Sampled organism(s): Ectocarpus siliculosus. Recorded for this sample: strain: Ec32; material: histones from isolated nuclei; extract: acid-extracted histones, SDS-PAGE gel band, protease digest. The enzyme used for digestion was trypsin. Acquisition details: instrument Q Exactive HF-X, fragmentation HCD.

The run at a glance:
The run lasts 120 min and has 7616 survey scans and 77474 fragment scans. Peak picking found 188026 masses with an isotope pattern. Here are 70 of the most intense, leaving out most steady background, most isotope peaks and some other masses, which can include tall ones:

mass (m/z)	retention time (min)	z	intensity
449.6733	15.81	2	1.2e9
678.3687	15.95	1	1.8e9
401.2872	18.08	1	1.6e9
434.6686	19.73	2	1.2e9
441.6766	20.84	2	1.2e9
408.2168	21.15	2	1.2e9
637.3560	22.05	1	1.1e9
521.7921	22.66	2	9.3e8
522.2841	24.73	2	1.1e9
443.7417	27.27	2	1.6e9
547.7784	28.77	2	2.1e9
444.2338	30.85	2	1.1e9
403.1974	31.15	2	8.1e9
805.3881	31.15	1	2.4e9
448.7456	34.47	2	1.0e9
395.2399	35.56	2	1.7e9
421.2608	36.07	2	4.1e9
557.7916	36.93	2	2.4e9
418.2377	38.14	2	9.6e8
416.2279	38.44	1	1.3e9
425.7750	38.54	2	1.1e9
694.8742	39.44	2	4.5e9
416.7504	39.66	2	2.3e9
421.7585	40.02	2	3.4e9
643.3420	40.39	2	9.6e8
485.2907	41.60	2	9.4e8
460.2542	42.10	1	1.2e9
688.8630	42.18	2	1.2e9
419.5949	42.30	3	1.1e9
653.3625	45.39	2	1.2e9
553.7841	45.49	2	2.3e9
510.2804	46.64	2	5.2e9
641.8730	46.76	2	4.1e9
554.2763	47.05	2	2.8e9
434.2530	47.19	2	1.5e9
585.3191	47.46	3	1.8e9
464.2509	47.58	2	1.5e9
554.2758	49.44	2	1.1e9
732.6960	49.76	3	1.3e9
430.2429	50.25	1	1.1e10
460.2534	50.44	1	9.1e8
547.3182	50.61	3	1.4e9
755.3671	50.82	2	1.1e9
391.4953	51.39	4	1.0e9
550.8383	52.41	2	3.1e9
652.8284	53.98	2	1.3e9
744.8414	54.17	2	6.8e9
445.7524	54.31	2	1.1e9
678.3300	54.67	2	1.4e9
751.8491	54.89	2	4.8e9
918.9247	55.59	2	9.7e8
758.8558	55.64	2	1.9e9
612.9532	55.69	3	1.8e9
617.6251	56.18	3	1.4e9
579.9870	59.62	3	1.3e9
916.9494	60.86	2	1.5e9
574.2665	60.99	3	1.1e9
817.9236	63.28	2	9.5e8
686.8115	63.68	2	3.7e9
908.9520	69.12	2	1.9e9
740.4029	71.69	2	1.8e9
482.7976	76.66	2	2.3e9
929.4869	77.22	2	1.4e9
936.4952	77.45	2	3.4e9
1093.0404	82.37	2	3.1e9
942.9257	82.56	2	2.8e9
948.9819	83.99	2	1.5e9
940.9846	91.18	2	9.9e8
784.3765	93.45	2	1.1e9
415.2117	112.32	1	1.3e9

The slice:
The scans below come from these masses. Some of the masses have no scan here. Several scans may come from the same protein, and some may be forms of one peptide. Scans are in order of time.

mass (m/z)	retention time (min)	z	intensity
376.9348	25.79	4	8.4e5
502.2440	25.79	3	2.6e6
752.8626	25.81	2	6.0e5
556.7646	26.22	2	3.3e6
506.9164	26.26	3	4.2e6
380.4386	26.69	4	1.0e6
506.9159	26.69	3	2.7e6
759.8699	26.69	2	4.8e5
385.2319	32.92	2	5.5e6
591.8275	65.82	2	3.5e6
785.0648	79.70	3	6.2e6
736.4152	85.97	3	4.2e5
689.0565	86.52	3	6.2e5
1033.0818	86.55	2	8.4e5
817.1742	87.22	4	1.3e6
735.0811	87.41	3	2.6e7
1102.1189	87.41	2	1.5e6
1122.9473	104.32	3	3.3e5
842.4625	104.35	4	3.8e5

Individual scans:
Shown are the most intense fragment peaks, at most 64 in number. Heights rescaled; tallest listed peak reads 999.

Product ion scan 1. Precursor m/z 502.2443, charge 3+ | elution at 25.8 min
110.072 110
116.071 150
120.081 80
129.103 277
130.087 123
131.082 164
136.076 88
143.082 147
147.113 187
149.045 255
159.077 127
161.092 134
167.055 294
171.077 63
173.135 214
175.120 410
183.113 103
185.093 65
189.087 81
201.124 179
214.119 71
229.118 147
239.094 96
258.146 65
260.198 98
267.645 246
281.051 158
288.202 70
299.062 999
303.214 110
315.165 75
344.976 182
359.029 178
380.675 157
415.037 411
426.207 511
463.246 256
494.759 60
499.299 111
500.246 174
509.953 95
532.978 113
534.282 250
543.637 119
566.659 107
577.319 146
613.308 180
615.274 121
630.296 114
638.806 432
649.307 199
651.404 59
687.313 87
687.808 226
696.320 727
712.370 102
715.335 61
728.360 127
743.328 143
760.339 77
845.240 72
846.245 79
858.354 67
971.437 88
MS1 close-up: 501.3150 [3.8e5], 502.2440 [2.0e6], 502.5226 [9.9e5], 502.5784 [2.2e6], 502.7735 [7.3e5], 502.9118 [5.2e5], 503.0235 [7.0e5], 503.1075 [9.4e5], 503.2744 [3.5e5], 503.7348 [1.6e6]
Explained peaks:
175.120,y1
201.124,a2
229.118,b2
267.645,y4^2
303.214,y2
380.675,y6-NH3^2
426.207,y10^3
463.246,y3
500.246,internal-DLRD
534.282,y4
630.296,y10-NH3^2
638.806,y10^2
649.307,y5
687.313,y11-H2O^2
687.808,y11-NH3^2
696.320,y11^2
728.360,b6
760.339,y6-NH3
971.437,b8
Rank 1: LDLRDDQDAC(+57.02)KR (confident)
From: RAC, RHO family GTPase (RAC, D8LIW3)

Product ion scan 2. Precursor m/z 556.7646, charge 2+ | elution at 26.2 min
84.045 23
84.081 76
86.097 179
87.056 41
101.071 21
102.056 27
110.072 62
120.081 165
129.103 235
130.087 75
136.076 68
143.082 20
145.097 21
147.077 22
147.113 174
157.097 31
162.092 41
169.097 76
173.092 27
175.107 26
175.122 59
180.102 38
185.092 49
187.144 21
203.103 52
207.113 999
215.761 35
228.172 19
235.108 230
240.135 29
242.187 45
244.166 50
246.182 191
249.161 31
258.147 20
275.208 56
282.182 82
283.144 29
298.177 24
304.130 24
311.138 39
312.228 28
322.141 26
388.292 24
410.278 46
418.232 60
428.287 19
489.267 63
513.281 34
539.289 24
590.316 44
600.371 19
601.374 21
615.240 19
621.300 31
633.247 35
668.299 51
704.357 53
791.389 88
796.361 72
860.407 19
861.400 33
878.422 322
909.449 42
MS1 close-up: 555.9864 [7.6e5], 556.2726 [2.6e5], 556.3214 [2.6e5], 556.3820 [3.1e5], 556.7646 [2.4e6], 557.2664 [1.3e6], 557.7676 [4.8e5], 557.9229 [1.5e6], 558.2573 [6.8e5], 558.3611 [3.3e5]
Explained peaks:
84.081,imm(K-NH3)
87.056,imm(N)
120.081,imm(F)
129.103,y1-H2O
130.087,y1-NH3
145.097,internal-TA-CO
147.113,y1
173.092,internal-TA
207.113,a2
228.172,y2-H2O
235.108,b2
246.182,y2
304.130,b3-H2O
322.141,b3
418.232,y4
489.267,y5
590.316,y6
704.357,y7
791.389,y8
860.407,y9-H2O
861.400,y9-NH3
878.422,y9
Rank 1: SFSSNTAGDVK (confident)
From: D1 carboxyterminal protease (D1, D7FU05)

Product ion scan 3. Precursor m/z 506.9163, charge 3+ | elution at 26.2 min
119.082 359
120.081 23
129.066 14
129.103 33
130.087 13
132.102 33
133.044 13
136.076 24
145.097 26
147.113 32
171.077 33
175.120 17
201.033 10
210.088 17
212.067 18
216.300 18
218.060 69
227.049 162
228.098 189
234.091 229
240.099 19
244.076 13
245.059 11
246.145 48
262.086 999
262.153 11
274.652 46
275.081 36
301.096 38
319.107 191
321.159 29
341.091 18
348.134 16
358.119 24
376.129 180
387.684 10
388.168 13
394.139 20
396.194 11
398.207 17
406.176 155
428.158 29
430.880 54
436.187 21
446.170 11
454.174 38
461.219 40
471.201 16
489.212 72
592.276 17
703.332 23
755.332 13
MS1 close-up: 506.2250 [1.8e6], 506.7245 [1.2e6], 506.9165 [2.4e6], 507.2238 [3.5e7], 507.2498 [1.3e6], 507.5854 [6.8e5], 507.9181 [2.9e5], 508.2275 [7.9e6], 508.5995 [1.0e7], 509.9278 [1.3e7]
Explained peaks:
175.120,y1
274.652,y4^2
387.684,y6-NH3^2
396.194,y6^2
430.880,y10^3
703.332,y11^2
Rank 1: LDLRDDQDAC(+71.04)KR (tentative)
From: RAC, RHO family GTPase (RAC, D8LIW3), if the peptide is right

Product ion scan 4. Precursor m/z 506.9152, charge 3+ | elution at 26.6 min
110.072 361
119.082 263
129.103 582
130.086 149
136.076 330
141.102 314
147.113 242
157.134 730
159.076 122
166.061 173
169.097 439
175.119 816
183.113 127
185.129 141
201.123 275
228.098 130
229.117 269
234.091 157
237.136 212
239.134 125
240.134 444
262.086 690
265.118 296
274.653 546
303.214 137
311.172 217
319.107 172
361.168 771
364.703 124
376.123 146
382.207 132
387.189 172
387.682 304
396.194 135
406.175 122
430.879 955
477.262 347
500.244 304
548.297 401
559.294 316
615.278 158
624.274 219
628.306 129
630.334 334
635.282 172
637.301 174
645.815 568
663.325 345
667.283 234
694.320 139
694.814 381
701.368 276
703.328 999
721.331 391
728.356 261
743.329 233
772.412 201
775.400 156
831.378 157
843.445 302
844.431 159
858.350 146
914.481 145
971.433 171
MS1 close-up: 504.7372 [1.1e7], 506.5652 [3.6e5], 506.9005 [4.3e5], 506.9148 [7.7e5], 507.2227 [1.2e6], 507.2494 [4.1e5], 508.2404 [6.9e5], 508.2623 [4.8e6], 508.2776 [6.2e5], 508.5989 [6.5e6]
Against scan 1, this peptide measures about 14.01 Da heavier. The peaks in common include that scan's b2, b6, y1 and y2. Moved by the same mass, divided by the ion's charge: scan 1's y3 to 477.262, y4 to 548.297, y4^2 to 274.653, y5 to 663.325, y10^2 to 645.815.
Explained peaks:
175.119,y1
201.123,a2
229.117,b2
239.134,y3^2
274.653,y4^2
303.214,y2
387.189,y6-H2O^2
387.682,y6-NH3^2
396.194,y6^2
430.879,y10^3
477.262,y3
500.244,internal-DLRD
548.297,y4
637.301,y10-NH3^2
645.815,y10^2
663.325,y5
694.320,y11-H2O^2
694.814,y11-NH3^2
703.328,y11^2
728.356,b6
Rank 1: LDLRDDQDAC(+71.04)KR (fairly confident)
From: RAC, RHO family GTPase (RAC, D8LIW3)

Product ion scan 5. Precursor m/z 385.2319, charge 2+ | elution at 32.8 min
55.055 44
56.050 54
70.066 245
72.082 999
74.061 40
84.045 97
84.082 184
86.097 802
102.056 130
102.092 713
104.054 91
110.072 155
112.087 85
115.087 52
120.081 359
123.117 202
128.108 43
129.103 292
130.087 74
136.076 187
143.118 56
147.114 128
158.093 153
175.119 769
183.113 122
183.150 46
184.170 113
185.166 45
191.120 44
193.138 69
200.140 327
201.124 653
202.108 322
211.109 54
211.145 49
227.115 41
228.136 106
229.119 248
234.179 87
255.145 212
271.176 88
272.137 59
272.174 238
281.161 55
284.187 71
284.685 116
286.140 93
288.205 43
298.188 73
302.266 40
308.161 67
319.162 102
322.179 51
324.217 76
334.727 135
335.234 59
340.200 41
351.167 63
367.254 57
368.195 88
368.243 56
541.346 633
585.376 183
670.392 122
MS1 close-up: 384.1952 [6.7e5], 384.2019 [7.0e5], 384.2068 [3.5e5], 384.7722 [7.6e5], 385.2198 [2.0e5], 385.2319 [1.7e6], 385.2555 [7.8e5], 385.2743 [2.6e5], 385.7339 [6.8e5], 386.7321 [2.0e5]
Explained peaks:
70.066,imm(P)
72.082,imm(V)
84.045,imm(E-H2O)
86.097,imm(L/I)
102.056,imm(E)
112.087,imm(R-NH3)
158.093,y1-NH3
175.119,y1
183.150,internal-IP-CO
201.124,a2
211.109,b2-H2O
211.145,internal-IP
229.119,b2
255.145,y2-NH3
271.176,y5^2
272.174,y2
286.140,b3
541.346,y5
670.392,y6
Rank 1: VEGVIPR (tentative)
From: D1 carboxyterminal protease (D1, D7FU05), if the peptide is right

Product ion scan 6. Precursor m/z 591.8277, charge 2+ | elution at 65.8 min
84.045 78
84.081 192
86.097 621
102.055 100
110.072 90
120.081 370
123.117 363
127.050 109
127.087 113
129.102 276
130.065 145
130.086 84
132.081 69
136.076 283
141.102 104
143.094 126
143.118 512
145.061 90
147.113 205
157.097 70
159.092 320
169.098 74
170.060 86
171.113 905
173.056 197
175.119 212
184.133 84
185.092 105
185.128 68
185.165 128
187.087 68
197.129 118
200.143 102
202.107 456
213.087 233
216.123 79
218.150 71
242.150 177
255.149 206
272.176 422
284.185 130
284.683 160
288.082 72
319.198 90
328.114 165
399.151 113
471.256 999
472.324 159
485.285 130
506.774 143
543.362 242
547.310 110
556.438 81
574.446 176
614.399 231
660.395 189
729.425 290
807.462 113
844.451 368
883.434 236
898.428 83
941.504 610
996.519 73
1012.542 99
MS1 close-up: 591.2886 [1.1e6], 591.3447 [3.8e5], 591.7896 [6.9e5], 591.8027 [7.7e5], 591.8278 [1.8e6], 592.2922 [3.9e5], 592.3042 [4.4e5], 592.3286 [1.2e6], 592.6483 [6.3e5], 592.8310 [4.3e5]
Explained peaks:
86.097,imm(L/I)
141.102,internal-AP-CO
143.118,a2
169.098,internal-AP
171.113,b2
175.119,y1
185.092,internal-PD-CO
185.128,internal-LA
213.087,internal-PD
242.150,b3
328.114,internal-PDD
399.151,internal-APDD
471.256,y9^2
472.324,y4
506.774,y10^2
543.362,y5
614.399,y6
729.425,y7
844.451,y8
941.504,y9
1012.542,y10
Rank 1: GLAPDDAAALLR (confident)
From: D1 carboxyterminal protease (D1, D7FU05)
Likely co-fragmented peptide: GDDSFLDLTAK [z=2] - y1 147.113, b2 173.056, y2 218.150, b3 288.082, y3 319.198, y5 547.310, y6 660.395, y7 807.462

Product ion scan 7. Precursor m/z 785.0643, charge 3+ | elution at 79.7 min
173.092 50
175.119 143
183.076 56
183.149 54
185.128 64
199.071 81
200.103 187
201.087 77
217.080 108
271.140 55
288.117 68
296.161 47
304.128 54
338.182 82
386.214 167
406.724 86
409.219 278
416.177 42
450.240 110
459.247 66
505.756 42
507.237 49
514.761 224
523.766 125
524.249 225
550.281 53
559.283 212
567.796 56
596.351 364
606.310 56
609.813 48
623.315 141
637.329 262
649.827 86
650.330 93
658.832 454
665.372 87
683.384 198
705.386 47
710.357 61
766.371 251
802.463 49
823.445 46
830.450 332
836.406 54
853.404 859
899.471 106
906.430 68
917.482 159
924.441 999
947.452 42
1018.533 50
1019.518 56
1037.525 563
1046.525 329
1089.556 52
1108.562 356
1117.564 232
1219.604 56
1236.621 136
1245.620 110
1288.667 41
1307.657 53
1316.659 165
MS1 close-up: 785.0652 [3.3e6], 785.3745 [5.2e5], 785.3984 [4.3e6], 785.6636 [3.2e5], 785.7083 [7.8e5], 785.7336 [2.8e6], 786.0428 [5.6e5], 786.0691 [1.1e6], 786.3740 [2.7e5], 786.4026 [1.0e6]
Explained peaks:
173.092,internal-EA-CO
175.119,y1
183.076,internal-EA-H2O
185.128,internal-AL
199.071,internal-SE-H2O
200.103,internal-AQ
201.087,internal-EA
217.080,internal-SE
271.140,internal-AQA
288.117,internal-SEA
338.182,y2
386.214,b3
406.724,b7-H2O^2
409.219,y3
416.177,internal-SEAQ
450.240,b8-H2O^2
459.247,b8^2
514.761,b9-H2O^2
523.766,b9^2
524.249,y4
550.281,b10-H2O^2
559.283,b10^2
596.351,b5
609.813,y11-H2O^2
623.315,b11^2
637.329,y5
649.827,b12-H2O^2
650.330,b12-H2O^2 M+1
658.832,b12^2
665.372,b6-H2O
683.384,b6
766.371,y6
830.450,b7
853.404,y7
899.471,b8-H2O
906.430,y8-H2O
917.482,b8
924.441,y8
1018.533,a9
1019.518,y9-H2O
1037.525,y9
1046.525,b9
1108.562,y10
1117.564,b10
1219.604,y11-NH3
1236.621,y11
1245.620,b11
1288.667,a12
1307.657,y12
1316.659,b12
Rank 1: RQTPISFSEAQALASELDAYR (confident)
From: RAC, RHO family GTPase (RAC, D8LIW3)

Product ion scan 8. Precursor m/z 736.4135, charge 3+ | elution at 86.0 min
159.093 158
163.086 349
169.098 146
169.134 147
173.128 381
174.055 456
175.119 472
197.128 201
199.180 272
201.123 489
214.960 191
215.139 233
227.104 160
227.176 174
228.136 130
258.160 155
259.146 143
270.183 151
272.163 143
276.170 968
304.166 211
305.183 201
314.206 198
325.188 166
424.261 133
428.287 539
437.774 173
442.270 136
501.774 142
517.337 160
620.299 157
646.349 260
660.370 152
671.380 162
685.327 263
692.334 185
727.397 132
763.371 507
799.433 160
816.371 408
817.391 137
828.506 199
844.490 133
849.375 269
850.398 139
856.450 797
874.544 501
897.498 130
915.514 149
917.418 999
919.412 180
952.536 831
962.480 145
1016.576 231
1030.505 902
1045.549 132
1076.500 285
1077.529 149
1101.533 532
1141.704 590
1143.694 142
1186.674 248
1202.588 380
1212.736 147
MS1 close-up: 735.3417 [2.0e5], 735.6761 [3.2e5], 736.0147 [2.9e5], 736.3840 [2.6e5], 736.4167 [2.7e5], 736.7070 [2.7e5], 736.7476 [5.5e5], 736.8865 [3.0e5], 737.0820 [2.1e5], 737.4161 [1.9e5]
Explained peaks:
159.093,imm(W)
163.086,a1
270.183,internal-LVG
276.170,a2
304.166,b2
305.183,y3
437.774,y8^2
517.337,y5
692.334,internal-PELQSH
874.544,y8
952.536,y18^2
1141.704,y11
1202.588,b11-H2O
1212.736,y12
Rank 1: W(+3.99)IPELQSHAPGIPFILVGTK (tentative)
From: RAC, RHO family GTPase (RAC, D8LIW3), if the peptide is right

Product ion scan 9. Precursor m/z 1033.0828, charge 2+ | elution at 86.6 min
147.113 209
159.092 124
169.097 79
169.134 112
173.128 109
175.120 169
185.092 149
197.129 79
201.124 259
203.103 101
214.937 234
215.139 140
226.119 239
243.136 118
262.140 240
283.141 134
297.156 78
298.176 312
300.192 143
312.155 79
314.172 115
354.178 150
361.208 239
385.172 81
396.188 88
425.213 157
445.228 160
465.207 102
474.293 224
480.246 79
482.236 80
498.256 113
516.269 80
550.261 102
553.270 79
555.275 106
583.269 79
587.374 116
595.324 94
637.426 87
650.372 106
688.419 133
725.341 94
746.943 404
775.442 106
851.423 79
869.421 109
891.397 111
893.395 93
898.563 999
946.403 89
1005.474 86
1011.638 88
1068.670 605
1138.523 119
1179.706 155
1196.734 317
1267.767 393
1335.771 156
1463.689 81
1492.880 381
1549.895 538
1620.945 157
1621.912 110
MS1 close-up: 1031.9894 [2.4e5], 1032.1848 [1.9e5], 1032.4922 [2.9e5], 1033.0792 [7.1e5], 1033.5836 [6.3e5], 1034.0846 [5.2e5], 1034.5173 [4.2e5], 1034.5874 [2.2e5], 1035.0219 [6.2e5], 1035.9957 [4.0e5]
Explained peaks:
147.113,y1
185.092,b2-H2O
197.129,internal-TL-H2O
203.103,b2
215.139,internal-TL
226.119,internal-PQ
243.136,internal-LE
262.140,y2
283.141,internal-GPQ
297.156,internal-PQA
298.176,b3-H2O
314.172,internal-LEA
354.178,internal-AGPQ
361.208,y3
425.213,internal-PQAQ
445.228,b4
474.293,y4
482.236,internal-PQAQG
498.256,b5-H2O
516.269,b5
555.275,b6-H2O
587.374,y5
595.324,internal-PQAQGL
637.426,internal-PLTLLV
688.419,y6
746.943,y14^2
775.442,y15^2
851.423,b9-H2O
869.421,b9
898.563,y8
1011.638,y9
1068.670,y10
1179.706,y11-NH3
1196.734,y11
1267.767,y12
1492.880,y14
1549.895,y15
1620.945,y16
Rank 1: TTLEAGPQAQGLPLTLLVDK (confident)
From: D1 carboxyterminal protease (D1, D7FU05)

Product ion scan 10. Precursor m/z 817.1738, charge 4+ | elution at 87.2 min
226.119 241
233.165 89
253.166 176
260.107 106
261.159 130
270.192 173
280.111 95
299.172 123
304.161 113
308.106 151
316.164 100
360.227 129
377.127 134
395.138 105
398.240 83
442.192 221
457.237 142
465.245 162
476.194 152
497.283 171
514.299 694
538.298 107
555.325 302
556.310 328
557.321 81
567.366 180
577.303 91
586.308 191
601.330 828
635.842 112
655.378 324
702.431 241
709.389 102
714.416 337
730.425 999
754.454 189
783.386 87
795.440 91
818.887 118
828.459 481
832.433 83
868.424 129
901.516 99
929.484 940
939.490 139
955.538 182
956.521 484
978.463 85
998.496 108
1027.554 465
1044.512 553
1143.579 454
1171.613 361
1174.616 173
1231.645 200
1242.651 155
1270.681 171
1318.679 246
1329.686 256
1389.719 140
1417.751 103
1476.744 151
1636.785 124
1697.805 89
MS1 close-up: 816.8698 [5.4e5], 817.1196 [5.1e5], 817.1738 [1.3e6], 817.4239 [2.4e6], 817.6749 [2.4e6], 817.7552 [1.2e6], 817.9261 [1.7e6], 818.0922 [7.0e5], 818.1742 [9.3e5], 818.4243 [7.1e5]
Explained peaks:
226.119,internal-PQ
233.165,internal-FL-CO
253.166,b2-NH3
260.107,internal-VC(+57.02)
261.159,internal-FL
270.192,b2
280.111,internal-C(+57.02)F-CO
308.106,internal-C(+57.02)F
360.227,y3
377.127,internal-C(+57.02)FS-H2O
395.138,internal-C(+57.02)FS
442.192,internal-PQTD
465.245,y8^2
497.283,y4
567.366,b5
577.303,b10-H2O^2
586.308,b10^2
635.842,b11^2
702.431,a6
709.389,b12^2
730.425,b6
818.887,y14^2
832.433,y7
868.424,y15^2
929.484,y8
955.538,b8
998.496,y17^2
1044.512,y9
1143.579,y10
1171.613,b10
1242.651,y11
1270.681,b11
1329.686,y12
1417.751,b12
1476.744,y13
1636.785,y14
Rank 1: LRPLSYPQTDVFLVC(+57.02)FSVVDPTSFHNVK (confident)
From: RAC, RHO family GTPase (RAC, D8LIW3)
Likely co-fragmented peptide: VVAGASAVVFC(+57.02)ASGFAQNLSPIER [z=3] - y2 304.161, b5 398.240, y4 514.299, b7 556.310, y5 601.330, b8 655.378, y6 714.416, y7 828.459, b10 901.516, y8 956.521, y9 1027.554, y10 1174.616, y11 1231.645, y12 1318.679, y13 1389.719

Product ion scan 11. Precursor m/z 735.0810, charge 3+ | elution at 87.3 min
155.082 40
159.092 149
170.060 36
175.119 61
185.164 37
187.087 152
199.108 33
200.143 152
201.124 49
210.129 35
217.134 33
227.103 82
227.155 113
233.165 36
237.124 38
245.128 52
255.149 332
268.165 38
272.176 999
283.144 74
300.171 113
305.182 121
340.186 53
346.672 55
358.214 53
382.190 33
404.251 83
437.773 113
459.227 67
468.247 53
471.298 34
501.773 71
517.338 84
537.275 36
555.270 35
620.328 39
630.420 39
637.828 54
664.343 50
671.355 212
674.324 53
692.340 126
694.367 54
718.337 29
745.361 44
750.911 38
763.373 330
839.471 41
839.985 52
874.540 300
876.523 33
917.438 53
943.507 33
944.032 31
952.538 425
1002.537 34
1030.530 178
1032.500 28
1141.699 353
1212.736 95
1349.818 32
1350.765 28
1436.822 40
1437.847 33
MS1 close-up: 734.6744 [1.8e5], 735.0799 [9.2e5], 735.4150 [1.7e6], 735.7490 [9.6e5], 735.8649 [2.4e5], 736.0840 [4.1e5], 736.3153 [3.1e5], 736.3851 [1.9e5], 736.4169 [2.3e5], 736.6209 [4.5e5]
Explained peaks:
155.082,internal-PG
159.092,imm(W)
199.108,internal-PE-CO
217.134,internal-PF-CO
227.103,internal-PE
245.128,internal-PF
268.165,internal-PGI
272.176,a2
300.171,b2
305.182,y3
340.186,internal-IPE
358.214,internal-IPF
404.251,y4
437.773,y8^2
468.247,internal-PELQ
471.298,internal-IPFI
517.338,y5
630.420,y6
692.340,internal-PELQSH
874.540,y8
944.032,y18-NH3^2
952.538,y18^2
1141.699,y11
1212.736,y12
1436.822,y14
Rank 1: WIPELQSHAPGIPFILVGTK (confident)
From: RAC, RHO family GTPase (RAC, D8LIW3)

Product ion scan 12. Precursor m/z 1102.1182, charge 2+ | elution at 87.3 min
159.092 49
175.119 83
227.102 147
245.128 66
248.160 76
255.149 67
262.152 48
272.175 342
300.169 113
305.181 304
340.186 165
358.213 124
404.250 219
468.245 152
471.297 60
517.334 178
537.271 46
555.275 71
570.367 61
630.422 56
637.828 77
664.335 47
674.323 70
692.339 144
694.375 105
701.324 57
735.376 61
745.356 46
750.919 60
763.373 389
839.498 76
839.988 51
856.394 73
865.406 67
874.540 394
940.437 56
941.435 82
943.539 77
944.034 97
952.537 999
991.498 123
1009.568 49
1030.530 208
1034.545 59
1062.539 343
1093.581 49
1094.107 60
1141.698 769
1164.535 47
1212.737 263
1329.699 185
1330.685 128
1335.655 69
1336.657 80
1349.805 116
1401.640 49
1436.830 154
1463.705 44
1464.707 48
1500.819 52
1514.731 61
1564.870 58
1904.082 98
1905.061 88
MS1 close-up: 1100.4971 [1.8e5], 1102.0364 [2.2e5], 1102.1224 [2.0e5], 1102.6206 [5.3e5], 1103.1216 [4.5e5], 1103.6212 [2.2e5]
The same neutral mass as scan 11, in a different charge state and at about the same time. Recurring here: scan 11's y4, y5, y6, y8, y11, y12, y14 and y18^2.
Explained peaks:
159.092,imm(W)
227.102,internal-PE
245.128,internal-PF
248.160,y2
272.175,a2
300.169,b2
305.181,y3
340.186,internal-IPE
358.213,internal-IPF
404.250,y4
468.245,internal-PELQ
471.297,internal-IPFI
517.334,y5
555.275,internal-PELQS
570.367,internal-PFILV
630.422,y6
692.339,internal-PELQSH
839.498,y16^2
874.540,y8
943.539,y18-H2O^2
944.034,y18-NH3^2
952.537,y18^2
991.498,b8
1034.545,a9
1062.539,b9
1141.698,y11
1212.737,y12
1329.699,b12
1349.805,y13
1436.830,y14
1564.870,y15
1904.082,y18
Rank 1: WIPELQSHAPGIPFILVGTK (confident)
From: RAC, RHO family GTPase (RAC, D8LIW3)

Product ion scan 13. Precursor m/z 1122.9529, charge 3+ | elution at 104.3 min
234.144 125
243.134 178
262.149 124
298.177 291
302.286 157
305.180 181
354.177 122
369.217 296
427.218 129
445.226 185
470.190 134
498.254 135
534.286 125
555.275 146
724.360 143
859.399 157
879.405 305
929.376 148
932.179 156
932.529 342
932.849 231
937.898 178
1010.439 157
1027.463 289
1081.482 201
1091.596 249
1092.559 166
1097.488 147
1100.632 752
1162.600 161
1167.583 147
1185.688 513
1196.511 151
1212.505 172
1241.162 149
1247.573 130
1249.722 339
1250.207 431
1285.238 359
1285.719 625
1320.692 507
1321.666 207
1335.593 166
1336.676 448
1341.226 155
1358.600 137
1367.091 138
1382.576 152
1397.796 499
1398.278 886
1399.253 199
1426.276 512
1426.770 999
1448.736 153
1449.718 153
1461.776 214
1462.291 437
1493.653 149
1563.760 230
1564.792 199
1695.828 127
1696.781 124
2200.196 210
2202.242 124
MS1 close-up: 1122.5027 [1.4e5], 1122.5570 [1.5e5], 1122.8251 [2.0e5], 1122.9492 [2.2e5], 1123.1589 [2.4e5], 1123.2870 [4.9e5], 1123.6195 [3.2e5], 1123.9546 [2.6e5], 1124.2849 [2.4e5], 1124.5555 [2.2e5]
Compared with scan 9, the neutral mass is about 1301.69 Da heavier. Recurring here: scan 9's b4. Moved by the same mass, divided by the ion's charge: scan 9's y14^2 to 1397.796 (y28^2 here), y15^2 to 1426.276 (y29^2 here).
Explained peaks:
298.177,b3-H2O
354.177,internal-AGPQ
427.218,b4-H2O
445.226,b4
498.254,b5-H2O
555.275,b6-H2O
1091.596,y11
1100.632,y22^2
1162.600,y12
1167.583,b12
1185.688,y24^2
1249.722,y25^2
1285.238,y26^2
1320.692,y14
1397.796,y28^2
1426.276,y29^2
1426.770,y29^2 M+1
1461.776,b15-NH3
2200.196,y22
Rank 1: TTLEAGPQAQGLPLTLLVDKGTASAAEVFAAAVR (fairly confident)
From: D1 carboxyterminal protease (D1, D7FU05)

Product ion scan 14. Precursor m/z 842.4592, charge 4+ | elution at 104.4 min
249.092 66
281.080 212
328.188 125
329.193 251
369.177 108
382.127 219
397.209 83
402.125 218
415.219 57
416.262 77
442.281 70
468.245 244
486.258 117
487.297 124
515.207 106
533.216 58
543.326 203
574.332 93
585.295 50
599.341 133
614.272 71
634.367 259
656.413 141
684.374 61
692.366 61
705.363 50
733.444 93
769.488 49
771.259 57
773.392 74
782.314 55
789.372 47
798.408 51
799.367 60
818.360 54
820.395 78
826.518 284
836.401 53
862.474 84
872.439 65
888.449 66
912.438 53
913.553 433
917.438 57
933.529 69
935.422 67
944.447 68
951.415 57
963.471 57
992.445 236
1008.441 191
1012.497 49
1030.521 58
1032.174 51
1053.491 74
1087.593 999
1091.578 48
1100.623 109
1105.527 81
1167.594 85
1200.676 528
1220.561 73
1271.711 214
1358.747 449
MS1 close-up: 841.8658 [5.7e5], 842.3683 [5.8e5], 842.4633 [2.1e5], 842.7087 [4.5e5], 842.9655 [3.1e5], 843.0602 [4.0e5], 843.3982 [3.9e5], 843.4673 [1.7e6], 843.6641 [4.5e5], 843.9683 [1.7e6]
The same neutral mass as scan 13, at another charge and at about the same time. Recurring here: scan 13's b12, y11 and y22^2.
Explained peaks:
416.262,y4
487.297,y5
634.367,y6
733.444,y7
773.392,y16-H2O^2
798.408,b8
862.474,y8
933.529,y9
1091.578,y11
1100.623,y22^2
1167.594,b12
1358.747,b28-NH3^2
Rank 1: TTLEAGPQAQGLPLTLLVDKGTASAAEVFAAAVR (fairly confident)
From: D1 carboxyterminal protease (D1, D7FU05)
Likely co-fragmented peptide: GM(+15.99)PTSLWVSTTQDLGDDMTANLR [z=3] - y5 574.332, y7 820.395, y8 935.422, y9 992.445, y10 1105.527, y11 1220.561

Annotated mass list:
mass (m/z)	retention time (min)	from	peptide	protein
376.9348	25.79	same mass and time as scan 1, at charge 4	LDLRDDQDAC(+57.02)KR	RAC
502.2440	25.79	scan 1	LDLRDDQDAC(+57.02)KR	RAC
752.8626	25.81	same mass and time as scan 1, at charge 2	LDLRDDQDAC(+57.02)KR	RAC
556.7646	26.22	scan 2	SFSSNTAGDVK	D1 carboxyterminal protease (D7FU05)
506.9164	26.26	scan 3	LDLRDDQDAC(+71.04)KR (only a guess)	RAC, if the peptide is right
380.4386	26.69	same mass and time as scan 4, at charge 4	LDLRDDQDAC(+71.04)KR	RAC
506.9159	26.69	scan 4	LDLRDDQDAC(+71.04)KR	RAC
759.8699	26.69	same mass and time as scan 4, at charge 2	LDLRDDQDAC(+71.04)KR	RAC
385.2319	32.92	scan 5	VEGVIPR (uncertain)	D1 carboxyterminal protease (D7FU05), if the peptide is right
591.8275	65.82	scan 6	GLAPDDAAALLR	D1 carboxyterminal protease (D7FU05)
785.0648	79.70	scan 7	RQTPISFSEAQALASELDAYR	RAC
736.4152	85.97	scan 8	W(+3.99)IPELQSHAPGIPFILVGTK (only a guess)	RAC, if the peptide is right
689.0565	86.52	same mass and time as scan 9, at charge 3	TTLEAGPQAQGLPLTLLVDK	D1 carboxyterminal protease (D7FU05)
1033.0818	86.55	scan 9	TTLEAGPQAQGLPLTLLVDK	D1 carboxyterminal protease (D7FU05)
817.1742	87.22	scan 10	LRPLSYPQTDVFLVC(+57.02)FSVVDPTSFHNVK	RAC
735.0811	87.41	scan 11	WIPELQSHAPGIPFILVGTK	RAC
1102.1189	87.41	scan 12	WIPELQSHAPGIPFILVGTK	RAC
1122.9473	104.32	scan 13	TTLEAGPQAQGLPLTLLVDKGTASAAEVFAAAVR	D1 carboxyterminal protease (D7FU05)
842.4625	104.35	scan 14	TTLEAGPQAQGLPLTLLVDKGTASAAEVFAAAVR	D1 carboxyterminal protease (D7FU05)

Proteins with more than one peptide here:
- Scans 1, 4, 7, 10, 11 and 12: 4 peptides of RAC, RHO family GTPase (RAC, D8LIW3). These scans cover residues 67-94, 97-128 and 133-153 of its 196 residues. Scans 3 and 8 may belong here too.
- Scans 2, 6, 9, 13 and 14: 4 peptides of D1 carboxyterminal protease (D1, D7FU05). These scans cover residues 77-88, 145-155 and 212-245 of its 314 residues. Scan 5 may belong here too.